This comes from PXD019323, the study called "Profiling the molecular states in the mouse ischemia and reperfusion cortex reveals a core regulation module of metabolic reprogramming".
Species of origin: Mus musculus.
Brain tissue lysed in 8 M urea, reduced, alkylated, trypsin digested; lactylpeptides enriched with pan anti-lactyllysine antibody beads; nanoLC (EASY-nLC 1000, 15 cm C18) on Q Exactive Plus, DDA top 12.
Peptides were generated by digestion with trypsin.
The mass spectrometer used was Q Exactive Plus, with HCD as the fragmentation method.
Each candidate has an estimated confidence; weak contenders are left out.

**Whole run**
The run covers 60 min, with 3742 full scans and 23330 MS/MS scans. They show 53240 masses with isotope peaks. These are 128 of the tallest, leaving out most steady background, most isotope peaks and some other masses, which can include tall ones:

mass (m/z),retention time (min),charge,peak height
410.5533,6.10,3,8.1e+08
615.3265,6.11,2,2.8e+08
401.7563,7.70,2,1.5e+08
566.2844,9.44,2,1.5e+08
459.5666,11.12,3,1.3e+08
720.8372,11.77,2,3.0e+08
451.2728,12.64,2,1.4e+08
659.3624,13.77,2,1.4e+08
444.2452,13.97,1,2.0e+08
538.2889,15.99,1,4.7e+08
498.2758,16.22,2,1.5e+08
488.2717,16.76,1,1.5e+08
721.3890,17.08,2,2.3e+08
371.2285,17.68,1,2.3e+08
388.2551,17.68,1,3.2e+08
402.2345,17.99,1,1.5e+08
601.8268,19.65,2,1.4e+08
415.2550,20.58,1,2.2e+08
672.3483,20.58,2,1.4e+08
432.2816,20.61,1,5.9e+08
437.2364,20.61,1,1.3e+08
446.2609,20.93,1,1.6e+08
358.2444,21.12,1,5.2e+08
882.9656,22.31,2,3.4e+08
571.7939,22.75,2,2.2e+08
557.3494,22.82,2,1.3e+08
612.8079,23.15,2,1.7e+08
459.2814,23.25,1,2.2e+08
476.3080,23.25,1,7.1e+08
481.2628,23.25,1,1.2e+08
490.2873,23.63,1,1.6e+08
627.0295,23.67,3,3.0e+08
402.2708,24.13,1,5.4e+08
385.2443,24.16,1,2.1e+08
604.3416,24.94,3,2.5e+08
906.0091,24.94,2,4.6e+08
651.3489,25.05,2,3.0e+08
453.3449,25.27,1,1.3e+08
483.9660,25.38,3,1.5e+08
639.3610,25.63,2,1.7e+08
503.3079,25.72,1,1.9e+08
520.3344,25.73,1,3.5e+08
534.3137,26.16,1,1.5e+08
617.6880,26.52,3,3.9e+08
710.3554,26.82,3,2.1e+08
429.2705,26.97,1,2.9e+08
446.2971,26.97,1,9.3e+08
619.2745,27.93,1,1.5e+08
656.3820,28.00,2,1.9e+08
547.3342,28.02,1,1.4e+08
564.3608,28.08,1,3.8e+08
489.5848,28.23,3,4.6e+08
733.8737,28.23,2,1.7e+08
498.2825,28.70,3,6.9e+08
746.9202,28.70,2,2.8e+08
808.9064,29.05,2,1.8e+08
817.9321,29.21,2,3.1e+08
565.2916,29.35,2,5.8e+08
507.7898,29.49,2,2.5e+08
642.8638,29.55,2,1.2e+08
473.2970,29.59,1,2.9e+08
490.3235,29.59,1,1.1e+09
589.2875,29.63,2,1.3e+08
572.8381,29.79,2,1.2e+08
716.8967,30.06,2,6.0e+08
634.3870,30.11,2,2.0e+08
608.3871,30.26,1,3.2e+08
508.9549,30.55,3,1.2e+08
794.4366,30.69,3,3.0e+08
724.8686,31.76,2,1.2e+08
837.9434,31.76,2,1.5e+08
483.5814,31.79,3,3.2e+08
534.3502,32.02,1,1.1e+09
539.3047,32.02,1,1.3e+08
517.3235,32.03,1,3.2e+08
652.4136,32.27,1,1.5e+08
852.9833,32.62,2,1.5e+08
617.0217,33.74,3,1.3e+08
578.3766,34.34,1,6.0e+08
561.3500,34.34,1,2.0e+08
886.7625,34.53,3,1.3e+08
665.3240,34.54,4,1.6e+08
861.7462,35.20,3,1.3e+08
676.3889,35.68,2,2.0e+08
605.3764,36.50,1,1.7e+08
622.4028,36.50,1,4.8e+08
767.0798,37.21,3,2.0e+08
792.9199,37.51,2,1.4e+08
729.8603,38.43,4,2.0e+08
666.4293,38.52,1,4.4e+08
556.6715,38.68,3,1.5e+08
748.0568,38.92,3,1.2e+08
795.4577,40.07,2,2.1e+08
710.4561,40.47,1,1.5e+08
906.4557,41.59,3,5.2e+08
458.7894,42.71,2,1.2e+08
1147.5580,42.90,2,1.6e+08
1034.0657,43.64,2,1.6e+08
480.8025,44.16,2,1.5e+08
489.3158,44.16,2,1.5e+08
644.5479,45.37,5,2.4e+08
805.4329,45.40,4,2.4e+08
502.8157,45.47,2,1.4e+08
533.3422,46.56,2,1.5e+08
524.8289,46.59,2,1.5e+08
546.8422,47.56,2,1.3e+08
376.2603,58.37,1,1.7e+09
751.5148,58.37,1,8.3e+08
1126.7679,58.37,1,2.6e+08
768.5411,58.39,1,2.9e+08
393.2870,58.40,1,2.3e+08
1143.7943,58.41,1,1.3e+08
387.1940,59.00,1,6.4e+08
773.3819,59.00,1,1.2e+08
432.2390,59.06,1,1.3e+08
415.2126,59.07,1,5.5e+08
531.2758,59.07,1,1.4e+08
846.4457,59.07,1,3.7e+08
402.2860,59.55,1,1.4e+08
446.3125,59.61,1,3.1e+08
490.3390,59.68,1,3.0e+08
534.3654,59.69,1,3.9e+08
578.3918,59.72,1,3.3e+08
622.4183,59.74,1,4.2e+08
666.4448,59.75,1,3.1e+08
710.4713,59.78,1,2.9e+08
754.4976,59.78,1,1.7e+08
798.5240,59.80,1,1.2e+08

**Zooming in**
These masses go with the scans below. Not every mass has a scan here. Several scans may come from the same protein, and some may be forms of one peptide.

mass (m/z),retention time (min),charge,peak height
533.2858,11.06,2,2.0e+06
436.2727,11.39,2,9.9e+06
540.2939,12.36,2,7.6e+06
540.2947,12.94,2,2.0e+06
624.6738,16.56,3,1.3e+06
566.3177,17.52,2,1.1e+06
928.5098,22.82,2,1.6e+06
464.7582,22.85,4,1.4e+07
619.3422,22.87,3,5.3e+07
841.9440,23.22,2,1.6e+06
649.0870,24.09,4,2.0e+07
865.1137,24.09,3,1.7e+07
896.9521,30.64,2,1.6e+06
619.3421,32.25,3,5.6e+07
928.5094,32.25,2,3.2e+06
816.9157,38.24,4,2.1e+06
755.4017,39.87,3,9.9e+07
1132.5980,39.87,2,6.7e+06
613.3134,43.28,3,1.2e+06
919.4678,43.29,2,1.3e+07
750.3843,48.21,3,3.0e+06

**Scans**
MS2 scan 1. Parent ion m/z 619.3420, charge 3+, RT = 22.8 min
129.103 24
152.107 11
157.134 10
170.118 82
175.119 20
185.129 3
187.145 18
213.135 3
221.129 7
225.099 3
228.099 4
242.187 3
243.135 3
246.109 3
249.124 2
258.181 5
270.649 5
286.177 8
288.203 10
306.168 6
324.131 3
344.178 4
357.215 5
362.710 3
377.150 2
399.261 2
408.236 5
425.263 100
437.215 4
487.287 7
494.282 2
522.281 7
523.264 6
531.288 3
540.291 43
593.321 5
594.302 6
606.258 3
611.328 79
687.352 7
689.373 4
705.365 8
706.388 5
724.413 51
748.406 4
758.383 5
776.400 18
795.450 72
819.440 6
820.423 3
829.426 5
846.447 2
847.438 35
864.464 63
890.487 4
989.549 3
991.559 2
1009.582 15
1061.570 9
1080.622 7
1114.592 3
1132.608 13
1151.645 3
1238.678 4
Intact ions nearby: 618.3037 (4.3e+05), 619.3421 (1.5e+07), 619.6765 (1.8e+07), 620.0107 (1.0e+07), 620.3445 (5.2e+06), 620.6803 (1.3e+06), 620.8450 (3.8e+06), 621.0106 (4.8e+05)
Annotated peaks: {"y1": 175.119, "y2": 288.203, "y3": 425.263, "y3++": 213.135, "y4": 540.291, "y4++": 270.649, "y5": 611.328, "y5++": 306.168, "y6": 724.413, "y6++": 362.710, "y7": 795.450, "y8": 1009.582, "y9": 1080.622, "y11": 1238.678, "y16++": 864.464, "b2": 242.187, "b5": 487.287, "b7": 705.365, "b8": 776.400, "b9": 847.438, "b10": 1061.570, "b10++": 531.288, "b11": 1132.608, "y3-NH3": 408.236, "y4-H2O": 522.281, "y4-NH3": 523.264, "y5-H2O": 593.321, "y5-NH3": 594.302, "b7-H2O": 687.352, "b7-H2O++": 344.178, "b8-H2O": 758.383, "b9-H2O": 829.426, "b11-H2O": 1114.592, "a8": 748.406, "a9": 819.440, "internal-AI-CO": 157.134, "internal-AI": 185.129, "internal-SSA-H2O": 228.099, "internal-SSA": 246.109, "internal-AK[hydroxyisobutyryl]-CO": 258.181, "internal-AK[hydroxyisobutyryl]": 286.177, "internal-ADH": 324.131, "internal-AAK[hydroxyisobutyryl]": 357.215, "internal-SSAM": 377.150, "internal-K[hydroxyisobutyryl]AI": 399.261, "internal-IADH": 437.215}
Top hit: KLSSAMSAAK[hydroxyisobutyryl]AIADHIR (confidence 0.90)

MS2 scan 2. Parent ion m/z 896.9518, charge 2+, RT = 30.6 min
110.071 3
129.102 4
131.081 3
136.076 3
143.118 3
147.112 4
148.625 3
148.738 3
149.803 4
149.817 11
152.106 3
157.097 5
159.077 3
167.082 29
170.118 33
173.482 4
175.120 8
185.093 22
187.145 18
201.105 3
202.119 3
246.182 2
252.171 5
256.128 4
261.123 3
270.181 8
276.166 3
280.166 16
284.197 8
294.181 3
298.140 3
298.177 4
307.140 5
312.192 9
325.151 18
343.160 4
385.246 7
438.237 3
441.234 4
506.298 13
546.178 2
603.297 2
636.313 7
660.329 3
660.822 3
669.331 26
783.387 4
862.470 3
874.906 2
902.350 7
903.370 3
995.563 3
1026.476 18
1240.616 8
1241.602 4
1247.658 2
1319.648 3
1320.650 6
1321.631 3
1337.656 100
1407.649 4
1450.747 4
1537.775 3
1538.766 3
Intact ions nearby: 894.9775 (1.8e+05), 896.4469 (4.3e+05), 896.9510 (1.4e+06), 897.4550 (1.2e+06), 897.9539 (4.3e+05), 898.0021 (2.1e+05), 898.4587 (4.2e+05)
Annotated peaks: {"y1": 175.120, "y2": 276.166, "y5": 636.313, "y6": 783.387, "y8": 1026.476, "y9": 1240.616, "y10": 1337.656, "y10++": 669.331, "y11": 1450.747, "y12": 1537.775, "b2": 159.077, "b3": 256.128, "b4": 343.160, "y10-H2O": 1319.648, "y10-NH3": 1320.650, "y10-H2O++": 660.329, "y10-NH3++": 660.822, "b4-H2O": 325.151, "b5-H2O": 438.237, "a2": 131.081, "internal-PS-CO": 157.097, "internal-PS-H2O": 167.082, "internal-PS": 185.093, "internal-PSI-H2O": 280.166, "internal-PK[hydroxyisobutyryl]-CO": 284.197, "internal-PSI": 298.177, "internal-PK[hydroxyisobutyryl]": 312.192, "internal-PK[hydroxyisobutyryl]E": 441.234, "y12 iso1": 1538.766}
Top hit: SAPSIPK[hydroxyisobutyryl]ENFSC[Carbamidomethyl]LTR (confidence 0.90)

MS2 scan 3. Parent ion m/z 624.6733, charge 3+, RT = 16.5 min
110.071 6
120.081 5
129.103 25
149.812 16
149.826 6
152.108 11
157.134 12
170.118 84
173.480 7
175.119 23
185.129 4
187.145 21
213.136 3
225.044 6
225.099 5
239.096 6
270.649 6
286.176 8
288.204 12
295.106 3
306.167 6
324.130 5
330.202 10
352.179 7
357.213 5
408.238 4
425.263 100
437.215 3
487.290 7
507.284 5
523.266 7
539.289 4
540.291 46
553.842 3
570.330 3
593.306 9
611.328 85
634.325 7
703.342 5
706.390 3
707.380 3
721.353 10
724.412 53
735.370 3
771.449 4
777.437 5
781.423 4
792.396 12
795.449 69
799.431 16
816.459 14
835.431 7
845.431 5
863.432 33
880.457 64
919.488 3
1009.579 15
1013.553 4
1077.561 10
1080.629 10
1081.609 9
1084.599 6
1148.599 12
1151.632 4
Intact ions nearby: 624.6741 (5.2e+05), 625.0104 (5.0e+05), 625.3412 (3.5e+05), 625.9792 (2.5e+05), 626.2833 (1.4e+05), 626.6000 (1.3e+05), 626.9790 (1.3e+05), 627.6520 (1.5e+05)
Relative to scan 1, the neutral mass is about 15.99 Da heavier. Shared peaks include scan 1's y4, y4++, y5, y5++, y6, y7, y8 and y9. Shifted by that mass, divided by the ion's charge: scan 1's b7 to 721.353, b8 to 792.396, b9 to 863.432, b10 to 1077.561, b10++ to 539.289.
Annotated peaks: {"y1": 175.119, "y2": 288.204, "y3": 425.263, "y3++": 213.136, "y4": 540.291, "y4++": 270.649, "y5": 611.328, "y5++": 306.167, "y6": 724.412, "y7": 795.449, "y8": 1009.579, "y9": 1080.629, "b5": 487.290, "b6": 634.325, "b7": 721.353, "b8": 792.396, "b9": 863.432, "b10": 1077.561, "b10++": 539.289, "b11": 1148.599, "y3-NH3": 408.238, "y4-NH3": 523.266, "y6-NH3": 707.380, "y7-H2O": 777.437, "b6-CH4SO": 570.330, "b7-H2O": 703.342, "b7-H2O++": 352.179, "b9-CH4SO": 799.431, "b9-H2O": 845.431, "b11-CH4SO": 1084.599, "a9": 835.431, "internal-AI-CO": 157.134, "internal-AI": 185.129, "internal-AK[hydroxyisobutyryl]": 286.176, "internal-ADH": 324.130, "internal-AAK[hydroxyisobutyryl]": 357.213, "internal-IADH": 437.215, "immonium H": 110.071}
Top hit: KLSSAM[Oxidation]SAAK[hydroxyisobutyryl]AIADHIR (confidence 0.90)

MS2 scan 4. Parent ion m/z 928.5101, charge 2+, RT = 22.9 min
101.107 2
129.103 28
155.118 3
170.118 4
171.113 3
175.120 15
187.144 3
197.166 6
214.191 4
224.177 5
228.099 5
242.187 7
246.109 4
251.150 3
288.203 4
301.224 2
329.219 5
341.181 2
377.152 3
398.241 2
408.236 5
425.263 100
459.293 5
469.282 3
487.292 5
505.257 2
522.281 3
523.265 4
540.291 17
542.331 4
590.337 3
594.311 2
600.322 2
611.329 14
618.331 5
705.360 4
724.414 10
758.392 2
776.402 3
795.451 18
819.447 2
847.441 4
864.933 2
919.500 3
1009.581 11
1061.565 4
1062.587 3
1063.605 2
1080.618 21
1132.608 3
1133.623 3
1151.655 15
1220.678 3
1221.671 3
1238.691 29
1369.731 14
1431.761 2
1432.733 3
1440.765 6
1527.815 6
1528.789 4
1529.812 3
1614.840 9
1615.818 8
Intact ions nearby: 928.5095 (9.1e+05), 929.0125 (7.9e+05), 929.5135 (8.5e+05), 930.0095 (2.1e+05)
The same neutral mass as scan 1, at another charge and at about the same time. Recurring here: scan 1's y3, y4, y5, y6, y7, y8, y9 and y11.
Annotated peaks: {"y1": 175.120, "y2": 288.203, "y3": 425.263, "y4": 540.291, "y5": 611.329, "y6": 724.414, "y7": 795.451, "y8": 1009.581, "y9": 1080.618, "y10": 1151.655, "y11": 1238.691, "y12": 1369.731, "y13": 1440.765, "y14": 1527.815, "y15": 1614.840, "b2": 242.187, "b3": 329.219, "b5": 487.292, "b6": 618.331, "b7": 705.360, "b8": 776.402, "b9": 847.441, "b10": 1061.565, "b11": 1132.608, "b14": 1431.761, "y3-NH3": 408.236, "y4-H2O": 522.281, "y4-NH3": 523.265, "y9-NH3": 1063.605, "y11-H2O": 1220.678, "y11-NH3": 1221.671, "b2-H2O": 224.177, "b4-H2O": 398.241, "b5-H2O": 469.282, "b6-H2O": 600.322, "b8-H2O": 758.392, "a1": 101.107, "a2": 214.191, "a3": 301.224, "a5": 459.293, "a6": 590.337, "a9": 819.447, "precursor-H2O++": 919.500, "internal-SSA-H2O": 228.099, "internal-SSA": 246.109, "internal-HI": 251.150, "internal-SSAM": 377.152}
Top hit: KLSSAMSAAK[hydroxyisobutyryl]AIADHIR (confidence 0.90)

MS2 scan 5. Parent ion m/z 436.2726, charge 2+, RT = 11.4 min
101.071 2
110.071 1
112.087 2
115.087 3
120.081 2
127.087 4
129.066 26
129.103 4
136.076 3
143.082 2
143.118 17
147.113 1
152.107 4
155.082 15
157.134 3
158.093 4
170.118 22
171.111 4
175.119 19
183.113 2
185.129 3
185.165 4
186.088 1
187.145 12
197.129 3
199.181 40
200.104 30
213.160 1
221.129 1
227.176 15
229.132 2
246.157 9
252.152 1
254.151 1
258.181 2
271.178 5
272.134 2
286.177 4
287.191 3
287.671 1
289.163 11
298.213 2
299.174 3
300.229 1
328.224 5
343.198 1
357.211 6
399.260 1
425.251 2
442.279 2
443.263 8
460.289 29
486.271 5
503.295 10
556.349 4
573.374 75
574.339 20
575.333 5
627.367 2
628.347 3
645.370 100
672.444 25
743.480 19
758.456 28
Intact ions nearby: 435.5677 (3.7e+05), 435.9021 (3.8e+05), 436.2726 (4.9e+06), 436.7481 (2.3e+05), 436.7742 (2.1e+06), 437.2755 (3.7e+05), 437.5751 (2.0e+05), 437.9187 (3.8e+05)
Annotated peaks: {"y1": 175.119, "y2": 246.157, "y3": 460.289, "y4": 573.374, "y4++": 287.191, "y5": 672.444, "y6": 743.480, "b2": 129.066, "b3": 200.104, "b4": 299.174, "y1-NH3": 158.093, "y2-NH3": 229.132, "y3-H2O": 442.279, "y3-NH3": 443.263, "y4-NH3": 556.349, "a2": 101.071, "a4": 271.178, "internal-IK[hydroxyisobutyryl]A": 399.260, "immonium R-NH3": 112.087}
Top hit: GAAVIK[hydroxyisobutyryl]AR (confidence 0.90)

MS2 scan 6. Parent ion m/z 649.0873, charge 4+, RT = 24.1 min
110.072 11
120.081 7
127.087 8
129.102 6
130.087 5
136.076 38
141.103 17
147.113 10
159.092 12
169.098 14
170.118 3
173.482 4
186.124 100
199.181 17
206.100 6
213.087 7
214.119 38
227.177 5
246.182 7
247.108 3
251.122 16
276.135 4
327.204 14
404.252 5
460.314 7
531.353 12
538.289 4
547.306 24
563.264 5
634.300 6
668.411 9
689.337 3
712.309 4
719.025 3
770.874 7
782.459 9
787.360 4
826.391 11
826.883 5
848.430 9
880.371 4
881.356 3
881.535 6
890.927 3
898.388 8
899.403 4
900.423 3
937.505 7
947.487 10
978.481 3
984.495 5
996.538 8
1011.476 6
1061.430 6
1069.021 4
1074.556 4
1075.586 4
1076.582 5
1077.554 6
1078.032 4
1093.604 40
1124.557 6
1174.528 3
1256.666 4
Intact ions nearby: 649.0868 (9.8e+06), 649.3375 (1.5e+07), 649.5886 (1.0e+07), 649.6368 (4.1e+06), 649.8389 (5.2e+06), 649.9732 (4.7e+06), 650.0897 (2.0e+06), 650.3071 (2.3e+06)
Annotated peaks: {"y1": 147.113, "y2": 246.182, "y3": 460.314, "y4": 531.353, "y5": 668.411, "y6": 782.459, "y9": 1093.604, "y9++": 547.306, "y10": 1256.666, "b2": 214.119, "b3": 327.204, "y1-H2O": 129.102, "y1-NH3": 130.087, "y9-H2O": 1075.586, "y9-NH3": 1076.582, "y18-NH3++": 1069.021, "a2": 186.124, "internal-II-CO": 199.181, "internal-PD": 213.087, "internal-II": 227.177, "internal-PDVNHA": 634.300, "immonium H": 110.072, "immonium Y": 136.076, "immonium W": 159.092}
Top hit: NVIIWGNHSSTQYPDVNHAK[hydroxyisobutyryl]VK (confidence 0.90)

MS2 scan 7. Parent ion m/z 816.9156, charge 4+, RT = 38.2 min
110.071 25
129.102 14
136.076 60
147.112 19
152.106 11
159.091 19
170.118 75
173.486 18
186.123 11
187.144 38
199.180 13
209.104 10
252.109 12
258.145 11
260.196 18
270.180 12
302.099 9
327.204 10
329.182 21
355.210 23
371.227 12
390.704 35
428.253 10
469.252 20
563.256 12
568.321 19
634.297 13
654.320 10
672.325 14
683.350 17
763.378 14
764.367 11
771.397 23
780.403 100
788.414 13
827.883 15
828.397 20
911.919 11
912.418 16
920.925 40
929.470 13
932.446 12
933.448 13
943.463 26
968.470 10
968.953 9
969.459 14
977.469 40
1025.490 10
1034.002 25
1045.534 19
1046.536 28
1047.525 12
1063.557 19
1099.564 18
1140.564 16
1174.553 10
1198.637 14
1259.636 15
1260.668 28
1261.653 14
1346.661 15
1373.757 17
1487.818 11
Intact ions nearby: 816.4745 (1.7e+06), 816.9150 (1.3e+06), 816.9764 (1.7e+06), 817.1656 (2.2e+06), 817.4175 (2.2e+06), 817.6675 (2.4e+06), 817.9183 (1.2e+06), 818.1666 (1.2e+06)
Annotated peaks: {"y1": 147.112, "y3": 355.210, "y4": 469.252, "y5": 568.321, "y6": 683.350, "y7": 780.403, "y7++": 390.704, "y8": 943.463, "y15++": 827.883, "y16++": 920.925, "y17++": 977.469, "y18++": 1034.002, "y20++": 1140.564, "b3": 270.180, "b4": 371.227, "b7": 672.325, "b8": 771.397, "b10": 1099.564, "b11": 1198.637, "y1-H2O": 129.102, "y7-NH3": 763.378, "y16-H2O++": 911.919, "y16-NH3++": 912.418, "y17-H2O++": 968.470, "y17-NH3++": 968.953, "y18-NH3++": 1025.490, "internal-HA": 209.104, "internal-NH": 252.109, "internal-GVT": 258.145, "internal-ADD": 302.099, "internal-NVI": 327.204, "internal-K[hydroxyisobutyryl]N": 329.182, "internal-VK[hydroxyisobutyryl]N": 428.253, "internal-PDVNH": 563.256, "internal-PDVNHA": 634.297, "immonium H": 110.071, "immonium Y": 136.076, "immonium W": 159.091, "y17-NH3++ iso1": 969.459}
Top hit: LGVTADDVK[hydroxyisobutyryl]NVIIWGNHSSTQYPDVNHAK (confidence 0.90)

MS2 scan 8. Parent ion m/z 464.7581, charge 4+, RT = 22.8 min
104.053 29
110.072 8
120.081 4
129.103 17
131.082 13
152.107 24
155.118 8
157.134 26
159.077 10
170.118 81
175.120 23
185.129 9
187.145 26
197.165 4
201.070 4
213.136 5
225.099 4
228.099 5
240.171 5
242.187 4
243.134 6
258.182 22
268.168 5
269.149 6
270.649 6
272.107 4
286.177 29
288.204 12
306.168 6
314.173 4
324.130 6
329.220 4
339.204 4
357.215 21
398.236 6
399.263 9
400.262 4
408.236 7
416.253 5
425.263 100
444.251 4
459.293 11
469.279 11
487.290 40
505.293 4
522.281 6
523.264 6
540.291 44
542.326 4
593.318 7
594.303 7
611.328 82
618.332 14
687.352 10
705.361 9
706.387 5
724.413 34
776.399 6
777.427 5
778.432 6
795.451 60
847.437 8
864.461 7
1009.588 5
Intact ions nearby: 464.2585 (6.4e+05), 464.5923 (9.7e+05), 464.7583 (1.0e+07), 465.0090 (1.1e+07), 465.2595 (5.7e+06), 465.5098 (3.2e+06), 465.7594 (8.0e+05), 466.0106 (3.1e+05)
Same neutral mass as scan 1, in a different charge state and at about the same time. Recurring here: that scan's y4, y4++, y5, y5++, y6, y7, y8 and y16++.
Annotated peaks: {"y1": 175.120, "y2": 288.204, "y3": 425.263, "y3++": 213.136, "y4": 540.291, "y4++": 270.649, "y5": 611.328, "y5++": 306.168, "y6": 724.413, "y7": 795.451, "y8": 1009.588, "y8++": 505.293, "y16++": 864.461, "b2": 242.187, "b3": 329.220, "b4": 416.253, "b5": 487.290, "b6": 618.332, "b7": 705.361, "b8": 776.399, "b9": 847.437, "y3-NH3": 408.236, "y4-H2O": 522.281, "y4-NH3": 523.264, "y5-H2O": 593.318, "y5-NH3": 594.303, "b5-H2O": 469.279, "b7-H2O": 687.352, "a5": 459.293, "internal-SA-CO": 131.082, "internal-AI-CO": 157.134, "internal-SA": 159.077, "internal-AI": 185.129, "internal-AK[hydroxyisobutyryl]-CO": 258.182, "internal-AK[hydroxyisobutyryl]": 286.177, "internal-ADH": 324.130, "internal-AAK[hydroxyisobutyryl]": 357.215, "internal-K[hydroxyisobutyryl]AI": 399.263, "immonium M": 104.053, "immonium H": 110.072}
Top hit: KLSSAMSAAK[hydroxyisobutyryl]AIADHIR (confidence 0.90)

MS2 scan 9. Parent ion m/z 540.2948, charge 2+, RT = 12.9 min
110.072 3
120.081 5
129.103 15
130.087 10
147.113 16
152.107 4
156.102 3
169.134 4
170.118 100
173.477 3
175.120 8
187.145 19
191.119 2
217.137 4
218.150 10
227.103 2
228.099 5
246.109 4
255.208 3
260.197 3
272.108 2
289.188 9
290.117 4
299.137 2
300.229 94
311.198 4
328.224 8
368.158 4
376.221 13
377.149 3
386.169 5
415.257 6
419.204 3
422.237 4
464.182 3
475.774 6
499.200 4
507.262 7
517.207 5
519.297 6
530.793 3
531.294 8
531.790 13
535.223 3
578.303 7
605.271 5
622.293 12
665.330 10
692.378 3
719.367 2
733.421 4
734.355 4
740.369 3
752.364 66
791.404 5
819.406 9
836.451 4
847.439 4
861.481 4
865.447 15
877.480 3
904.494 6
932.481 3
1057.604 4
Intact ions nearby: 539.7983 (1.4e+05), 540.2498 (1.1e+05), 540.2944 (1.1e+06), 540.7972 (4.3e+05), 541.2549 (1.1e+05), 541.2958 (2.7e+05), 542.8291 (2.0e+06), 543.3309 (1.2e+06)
Annotated peaks: {"y1": 147.113, "y2": 218.150, "y3": 289.188, "y4": 376.221, "y5": 507.262, "y6": 578.303, "y7": 665.330, "y8": 752.364, "y9": 865.447, "b2": 328.224, "b3": 415.257, "b7": 791.404, "y1-H2O": 129.103, "y1-NH3": 130.087, "y8-H2O": 734.355, "y9-H2O": 847.439, "b2-NH3": 311.198, "a1": 187.145, "a2": 300.229, "precursor-H2O++": 531.294, "internal-SSA-H2O": 228.099, "internal-SSA": 246.109, "internal-SAM-H2O": 272.108, "internal-SAM": 290.117, "internal-SSAM": 377.149}
Top hit: K[hydroxyisobutyryl]LSSAMSAAK (confidence 0.90)

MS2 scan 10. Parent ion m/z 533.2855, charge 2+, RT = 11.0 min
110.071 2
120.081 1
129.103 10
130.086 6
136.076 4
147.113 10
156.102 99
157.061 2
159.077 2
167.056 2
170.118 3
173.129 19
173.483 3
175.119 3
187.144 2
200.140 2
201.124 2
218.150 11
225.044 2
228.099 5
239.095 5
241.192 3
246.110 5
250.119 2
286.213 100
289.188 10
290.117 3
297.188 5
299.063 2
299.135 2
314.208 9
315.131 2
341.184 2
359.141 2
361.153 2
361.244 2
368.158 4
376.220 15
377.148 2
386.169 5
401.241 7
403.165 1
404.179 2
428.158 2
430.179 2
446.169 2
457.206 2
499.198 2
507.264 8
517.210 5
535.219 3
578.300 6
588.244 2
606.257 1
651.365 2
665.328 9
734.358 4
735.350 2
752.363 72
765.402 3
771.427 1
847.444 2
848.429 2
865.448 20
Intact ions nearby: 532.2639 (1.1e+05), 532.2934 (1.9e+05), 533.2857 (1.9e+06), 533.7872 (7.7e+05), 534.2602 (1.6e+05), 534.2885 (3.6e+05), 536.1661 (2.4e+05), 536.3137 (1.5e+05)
Compared with scan 9, the neutral mass is about 14.02 Da lighter. Recurring here: scan 9's y2, y3, y4, y5, y6, y7, y8 and y9. Shifted by that mass: that scan's b2 to 314.208, b3 to 401.241.
Annotated peaks: {"y1": 147.113, "y2": 218.150, "y3": 289.188, "y4": 376.220, "y5": 507.264, "y6": 578.300, "y7": 665.328, "y8": 752.363, "y9": 865.448, "b2": 314.208, "b3": 401.241, "b8": 848.429, "y1-H2O": 129.103, "y1-NH3": 130.086, "y2-H2O": 200.140, "y2-NH3": 201.124, "y8-H2O": 734.358, "y9-H2O": 847.444, "a1": 173.129, "a2": 286.213, "internal-SA": 159.077, "internal-SSA-H2O": 228.099, "internal-SSA": 246.110, "internal-SAM": 290.117, "internal-AMSA": 361.153, "internal-SSAM": 377.148}
Top hit: K[Lactyl]LSSAMSAAK (confidence 0.75)

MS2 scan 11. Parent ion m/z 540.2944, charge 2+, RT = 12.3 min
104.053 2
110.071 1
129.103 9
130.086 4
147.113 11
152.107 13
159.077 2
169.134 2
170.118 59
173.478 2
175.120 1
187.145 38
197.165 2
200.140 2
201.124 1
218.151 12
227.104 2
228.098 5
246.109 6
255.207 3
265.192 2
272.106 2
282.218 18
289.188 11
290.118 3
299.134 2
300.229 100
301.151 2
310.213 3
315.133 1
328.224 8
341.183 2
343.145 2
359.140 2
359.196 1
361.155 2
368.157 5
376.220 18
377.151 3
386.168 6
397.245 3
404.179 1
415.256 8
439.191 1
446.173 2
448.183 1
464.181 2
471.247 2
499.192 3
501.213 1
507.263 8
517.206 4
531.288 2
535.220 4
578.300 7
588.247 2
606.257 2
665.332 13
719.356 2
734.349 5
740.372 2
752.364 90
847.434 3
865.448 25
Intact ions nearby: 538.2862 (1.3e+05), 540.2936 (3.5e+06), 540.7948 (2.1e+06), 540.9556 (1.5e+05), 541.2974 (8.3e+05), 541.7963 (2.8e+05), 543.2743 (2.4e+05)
The same precursor as scan 9. The peaks in common include that scan's y2, y3, y4, y5, y6, y7, y8 and y9.
Annotated peaks: {"y1": 147.113, "y2": 218.151, "y3": 289.188, "y4": 376.220, "y5": 507.263, "y6": 578.300, "y7": 665.332, "y8": 752.364, "y9": 865.448, "b2": 328.224, "b3": 415.256, "y1-H2O": 129.103, "y1-NH3": 130.086, "y2-H2O": 200.140, "y2-NH3": 201.124, "y4-NH3": 359.196, "y8-H2O": 734.349, "y9-H2O": 847.434, "b2-H2O": 310.213, "b3-H2O": 397.245, "a1": 187.145, "a2": 300.229, "precursor-H2O++": 531.288, "internal-SA": 159.077, "internal-SSA-H2O": 228.098, "internal-SSA": 246.109, "internal-SAM-H2O": 272.106, "internal-SAM": 290.118, "internal-AMSA": 361.155, "internal-SSAM": 377.151, "immonium M": 104.053}
Top hit: K[hydroxyisobutyryl]LSSAMSAAK (confidence 0.90)

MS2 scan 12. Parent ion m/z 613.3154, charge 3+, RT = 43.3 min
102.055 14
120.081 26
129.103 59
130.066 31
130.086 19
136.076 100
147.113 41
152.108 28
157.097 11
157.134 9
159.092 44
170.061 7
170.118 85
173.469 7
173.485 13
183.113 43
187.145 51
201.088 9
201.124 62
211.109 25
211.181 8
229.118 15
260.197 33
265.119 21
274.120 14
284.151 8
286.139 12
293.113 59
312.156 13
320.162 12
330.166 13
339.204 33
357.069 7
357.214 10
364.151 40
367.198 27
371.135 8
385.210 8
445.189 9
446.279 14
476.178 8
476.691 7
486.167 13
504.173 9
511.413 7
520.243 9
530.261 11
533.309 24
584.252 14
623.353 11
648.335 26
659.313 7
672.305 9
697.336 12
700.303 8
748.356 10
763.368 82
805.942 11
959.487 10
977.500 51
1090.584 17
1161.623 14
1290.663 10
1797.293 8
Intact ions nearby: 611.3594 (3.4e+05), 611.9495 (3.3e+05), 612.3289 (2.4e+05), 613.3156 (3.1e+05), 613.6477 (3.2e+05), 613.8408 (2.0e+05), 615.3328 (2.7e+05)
Annotated peaks: {"y1": 147.113, "y2": 260.197, "y3": 446.279, "y4": 533.309, "y5": 648.335, "y6": 763.368, "y7": 977.500, "y8": 1090.584, "y9": 1161.623, "y10": 1290.663, "b2": 229.118, "b3": 286.139, "b4": 385.210, "b7": 748.356, "y1-H2O": 129.103, "y1-NH3": 130.086, "y7-H2O": 959.487, "b2-H2O": 211.109, "b4-H2O": 367.198, "b5-H2O": 530.261, "b6-H2O": 659.313, "a1": 102.055, "a2": 201.124, "a4": 357.214, "internal-VG": 157.097, "internal-EA": 201.088, "internal-YE-CO": 265.119, "internal-SW": 274.120, "internal-YE": 293.113, "internal-GVY": 320.162, "internal-K[hydroxyisobutyryl]D": 330.166, "internal-YEA": 364.151, "internal-DDSW": 504.173, "immonium Y": 136.076, "immonium W": 159.092}
Top hit: EVGVYEALK[hydroxyisobutyryl]DDSWLK (confidence 0.90)

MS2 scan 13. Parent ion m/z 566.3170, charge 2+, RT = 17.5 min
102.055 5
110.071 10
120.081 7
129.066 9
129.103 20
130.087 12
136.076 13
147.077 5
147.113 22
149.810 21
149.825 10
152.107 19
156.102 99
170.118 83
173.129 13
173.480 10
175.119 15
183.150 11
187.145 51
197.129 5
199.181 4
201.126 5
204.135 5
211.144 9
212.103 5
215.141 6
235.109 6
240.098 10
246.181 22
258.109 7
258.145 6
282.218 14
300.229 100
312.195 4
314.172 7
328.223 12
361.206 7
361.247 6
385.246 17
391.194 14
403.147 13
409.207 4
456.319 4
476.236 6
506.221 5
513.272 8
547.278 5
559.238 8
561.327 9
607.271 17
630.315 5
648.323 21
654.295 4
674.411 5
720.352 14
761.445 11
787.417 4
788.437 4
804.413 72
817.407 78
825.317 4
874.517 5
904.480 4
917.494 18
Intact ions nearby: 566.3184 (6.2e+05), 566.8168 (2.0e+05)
Annotated peaks: {"y1": 147.113, "y2": 246.181, "y3": 361.206, "y4": 476.236, "y5": 547.278, "y6": 648.323, "y8": 804.413, "y9": 917.494, "b2": 328.223, "b3": 385.246, "y1-H2O": 129.103, "y1-NH3": 130.087, "y6-H2O": 630.315, "a1": 187.145, "a2": 300.229, "internal-GVT": 258.145, "internal-TADD": 403.147}
Top hit: K[hydroxyisobutyryl]LGVTADDVK (confidence 0.90)

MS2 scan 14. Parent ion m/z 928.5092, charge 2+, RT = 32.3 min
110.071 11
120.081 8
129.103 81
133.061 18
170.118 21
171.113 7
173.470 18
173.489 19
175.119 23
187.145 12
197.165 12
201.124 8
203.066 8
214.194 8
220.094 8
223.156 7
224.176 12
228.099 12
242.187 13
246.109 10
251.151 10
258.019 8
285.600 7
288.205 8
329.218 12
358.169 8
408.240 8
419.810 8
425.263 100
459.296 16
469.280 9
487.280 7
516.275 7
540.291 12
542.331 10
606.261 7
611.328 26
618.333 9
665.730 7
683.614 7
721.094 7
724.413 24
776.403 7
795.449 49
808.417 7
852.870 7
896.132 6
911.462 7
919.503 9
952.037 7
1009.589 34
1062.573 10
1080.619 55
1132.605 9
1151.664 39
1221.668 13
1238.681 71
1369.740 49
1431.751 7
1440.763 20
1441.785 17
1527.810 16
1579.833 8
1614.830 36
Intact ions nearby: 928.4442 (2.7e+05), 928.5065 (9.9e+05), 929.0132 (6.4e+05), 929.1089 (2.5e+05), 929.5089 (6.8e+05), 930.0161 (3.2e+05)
The same neutral mass as scan 1, at another charge, but 9 min later. Shared peaks include that scan's y3, y4, y5, y6, y7, y8, y9 and y11.
Annotated peaks: {"y1": 175.119, "y2": 288.205, "y3": 425.263, "y4": 540.291, "y5": 611.328, "y6": 724.413, "y7": 795.449, "y8": 1009.589, "y9": 1080.619, "y10": 1151.664, "y11": 1238.681, "y12": 1369.740, "y13": 1440.763, "y14": 1527.810, "y15": 1614.830, "b2": 242.187, "b3": 329.218, "b5": 487.280, "b6": 618.333, "b8": 776.403, "b11": 1132.605, "b14": 1431.751, "y3-NH3": 408.240, "y11-NH3": 1221.668, "b2-H2O": 224.176, "b5-H2O": 469.280, "a2": 214.194, "a5": 459.296, "precursor-H2O++": 919.503, "internal-LS": 201.124, "internal-HI-CO": 223.156, "internal-SSA-H2O": 228.099, "internal-SSA": 246.109, "internal-HI": 251.151, "immonium H": 110.071}
Top hit: KLSSAMSAAK[hydroxyisobutyryl]AIADHIR (confidence 0.90)

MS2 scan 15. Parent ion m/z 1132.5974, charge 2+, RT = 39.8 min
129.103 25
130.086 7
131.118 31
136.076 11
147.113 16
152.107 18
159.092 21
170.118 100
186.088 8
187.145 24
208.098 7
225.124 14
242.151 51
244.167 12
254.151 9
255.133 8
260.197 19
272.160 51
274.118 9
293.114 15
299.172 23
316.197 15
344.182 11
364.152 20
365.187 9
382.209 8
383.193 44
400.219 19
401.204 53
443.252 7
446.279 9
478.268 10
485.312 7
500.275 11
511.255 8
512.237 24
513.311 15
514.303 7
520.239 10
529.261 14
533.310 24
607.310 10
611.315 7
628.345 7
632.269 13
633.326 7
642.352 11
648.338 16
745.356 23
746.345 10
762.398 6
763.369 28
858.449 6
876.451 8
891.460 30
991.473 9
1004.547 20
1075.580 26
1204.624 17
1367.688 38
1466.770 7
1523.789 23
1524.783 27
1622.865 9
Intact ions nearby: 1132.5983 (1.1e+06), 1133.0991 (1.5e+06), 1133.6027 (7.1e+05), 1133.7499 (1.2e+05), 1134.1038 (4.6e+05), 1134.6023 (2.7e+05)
Relative to scan 12, this peptide measures about 426.26 Da heavier. Recurring here: that scan's y1, y2, y3, y4, y5 and y6.
Annotated peaks: {"y1": 147.113, "y2": 260.197, "y3": 446.279, "y4": 533.310, "y5": 648.338, "y6": 763.369, "y7": 891.460, "y8": 1004.547, "y9": 1075.580, "y10": 1204.624, "y11": 1367.688, "y12": 1466.770, "y13": 1523.789, "y13++": 762.398, "y14": 1622.865, "y15++": 876.451, "b2": 242.151, "b3": 299.172, "b4": 513.311, "b5": 642.352, "y1-H2O": 129.103, "y1-NH3": 130.086, "y6-H2O": 745.356, "y6-NH3": 746.345, "b2-NH3": 225.124, "a4": 485.312, "internal-QG": 186.088, "internal-GK[hydroxyisobutyryl]-CO": 244.167, "internal-GK[hydroxyisobutyryl]": 272.160, "internal-SW": 274.118, "internal-YE": 293.114, "internal-K[hydroxyisobutyryl]E": 344.182, "internal-YEA": 364.152, "internal-GK[hydroxyisobutyryl]E-H2O": 383.193, "internal-QGK[hydroxyisobutyryl]": 400.219, "internal-GK[hydroxyisobutyryl]E": 401.204, "internal-K[hydroxyisobutyryl]EV": 443.252, "internal-GK[hydroxyisobutyryl]EV": 500.275, "internal-QGK[hydroxyisobutyryl]E": 529.261, "immonium Y": 136.076, "immonium W": 159.092, "y13 iso1": 1524.783}
Top hit: LQGK[hydroxyisobutyryl]EVGVYEALKDDSWLK (confidence 0.90)

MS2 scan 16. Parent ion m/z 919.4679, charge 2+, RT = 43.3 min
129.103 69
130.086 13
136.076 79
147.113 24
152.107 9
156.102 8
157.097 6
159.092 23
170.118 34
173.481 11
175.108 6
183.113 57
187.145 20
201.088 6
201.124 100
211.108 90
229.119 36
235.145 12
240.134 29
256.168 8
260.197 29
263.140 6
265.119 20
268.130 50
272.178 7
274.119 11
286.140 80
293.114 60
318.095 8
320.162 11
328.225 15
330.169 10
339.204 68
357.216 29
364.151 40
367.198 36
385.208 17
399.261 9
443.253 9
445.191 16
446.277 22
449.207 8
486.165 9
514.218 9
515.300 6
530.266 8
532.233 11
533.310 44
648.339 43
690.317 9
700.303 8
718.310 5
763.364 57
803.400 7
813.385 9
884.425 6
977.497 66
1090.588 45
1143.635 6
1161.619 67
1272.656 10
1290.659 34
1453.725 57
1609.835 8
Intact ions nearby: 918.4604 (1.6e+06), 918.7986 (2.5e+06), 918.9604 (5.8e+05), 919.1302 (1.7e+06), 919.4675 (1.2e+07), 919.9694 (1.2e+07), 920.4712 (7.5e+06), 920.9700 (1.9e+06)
The same neutral mass as scan 12, in a different charge state and at about the same time. Recurring here: that scan's y3, y4, y5, y6, y7, y8, y9 and y10.
Annotated peaks: {"y1": 147.113, "y2": 260.197, "y3": 446.277, "y4": 533.310, "y5": 648.339, "y6": 763.364, "y7": 977.497, "y8": 1090.588, "y9": 1161.619, "y10": 1290.659, "y11": 1453.725, "b2": 229.119, "b3": 286.140, "b4": 385.208, "y1-H2O": 129.103, "y1-NH3": 130.086, "y4-H2O": 515.300, "y10-H2O": 1272.656, "b2-H2O": 211.108, "b3-H2O": 268.130, "b4-H2O": 367.198, "b5-H2O": 530.266, "a2": 201.124, "a4": 357.216, "internal-VG": 157.097, "internal-EA": 201.088, "internal-VY-CO": 235.145, "internal-VGV": 256.168, "internal-VY": 263.140, "internal-YE-CO": 265.119, "internal-SW": 274.119, "internal-YE": 293.114, "internal-DDS": 318.095, "internal-GVY": 320.162, "internal-LK[hydroxyisobutyryl]": 328.225, "internal-K[hydroxyisobutyryl]D": 330.169, "internal-YEA": 364.151, "internal-ALK[hydroxyisobutyryl]": 399.261, "internal-LK[hydroxyisobutyryl]D": 443.253, "internal-K[hydroxyisobutyryl]DD": 445.191, "internal-GVYE": 449.207, "immonium Y": 136.076, "immonium W": 159.092}
Top hit: EVGVYEALK[hydroxyisobutyryl]DDSWLK (confidence 0.90)

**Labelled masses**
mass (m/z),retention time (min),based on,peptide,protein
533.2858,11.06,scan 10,K[Lactyl]LSSAMSAAK (uncertain),"Mdh1, if the peptide is right"
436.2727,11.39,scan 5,GAAVIK[hydroxyisobutyryl]AR,Mdh1
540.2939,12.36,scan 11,K[hydroxyisobutyryl]LSSAMSAAK,Mdh1
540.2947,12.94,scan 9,K[hydroxyisobutyryl]LSSAMSAAK,Mdh1
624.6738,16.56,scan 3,KLSSAM[Oxidation]SAAK[hydroxyisobutyryl]AIADHIR,Mdh1
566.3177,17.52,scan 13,K[hydroxyisobutyryl]LGVTADDVK,Mdh1
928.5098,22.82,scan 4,KLSSAMSAAK[hydroxyisobutyryl]AIADHIR,Mdh1
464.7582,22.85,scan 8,KLSSAMSAAK[hydroxyisobutyryl]AIADHIR,Mdh1
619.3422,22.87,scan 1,KLSSAMSAAK[hydroxyisobutyryl]AIADHIR,Mdh1
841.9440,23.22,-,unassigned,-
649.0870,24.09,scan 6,NVIIWGNHSSTQYPDVNHAK[hydroxyisobutyryl]VK,Mdh1
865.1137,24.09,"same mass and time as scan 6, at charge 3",NVIIWGNHSSTQYPDVNHAK[hydroxyisobutyryl]VK,Mdh1
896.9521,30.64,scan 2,SAPSIPK[hydroxyisobutyryl]ENFSC[Carbamidomethyl]LTR,Mdh1
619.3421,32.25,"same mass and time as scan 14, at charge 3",KLSSAMSAAK[hydroxyisobutyryl]AIADHIR,Mdh1
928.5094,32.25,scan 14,KLSSAMSAAK[hydroxyisobutyryl]AIADHIR,Mdh1
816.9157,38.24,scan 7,LGVTADDVK[hydroxyisobutyryl]NVIIWGNHSSTQYPDVNHAK,Mdh1
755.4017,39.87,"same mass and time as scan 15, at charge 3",LQGK[hydroxyisobutyryl]EVGVYEALKDDSWLK,Mdh1
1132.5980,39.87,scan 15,LQGK[hydroxyisobutyryl]EVGVYEALKDDSWLK,Mdh1
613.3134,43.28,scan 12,EVGVYEALK[hydroxyisobutyryl]DDSWLK,Mdh1
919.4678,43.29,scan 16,EVGVYEALK[hydroxyisobutyryl]DDSWLK,Mdh1
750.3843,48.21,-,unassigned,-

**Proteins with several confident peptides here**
- Scans 1, 2, 3, 4, 5, 6, 7, 8, 9, 11, 12, 13, 14, 15 and 16: 9 peptides of Malate dehydrogenase, cytoplasmic (Mdh1, P14152). These scans cover residues 143-157, 170-220 and 231-255 of its 334 residues. Scan 10 may belong here too.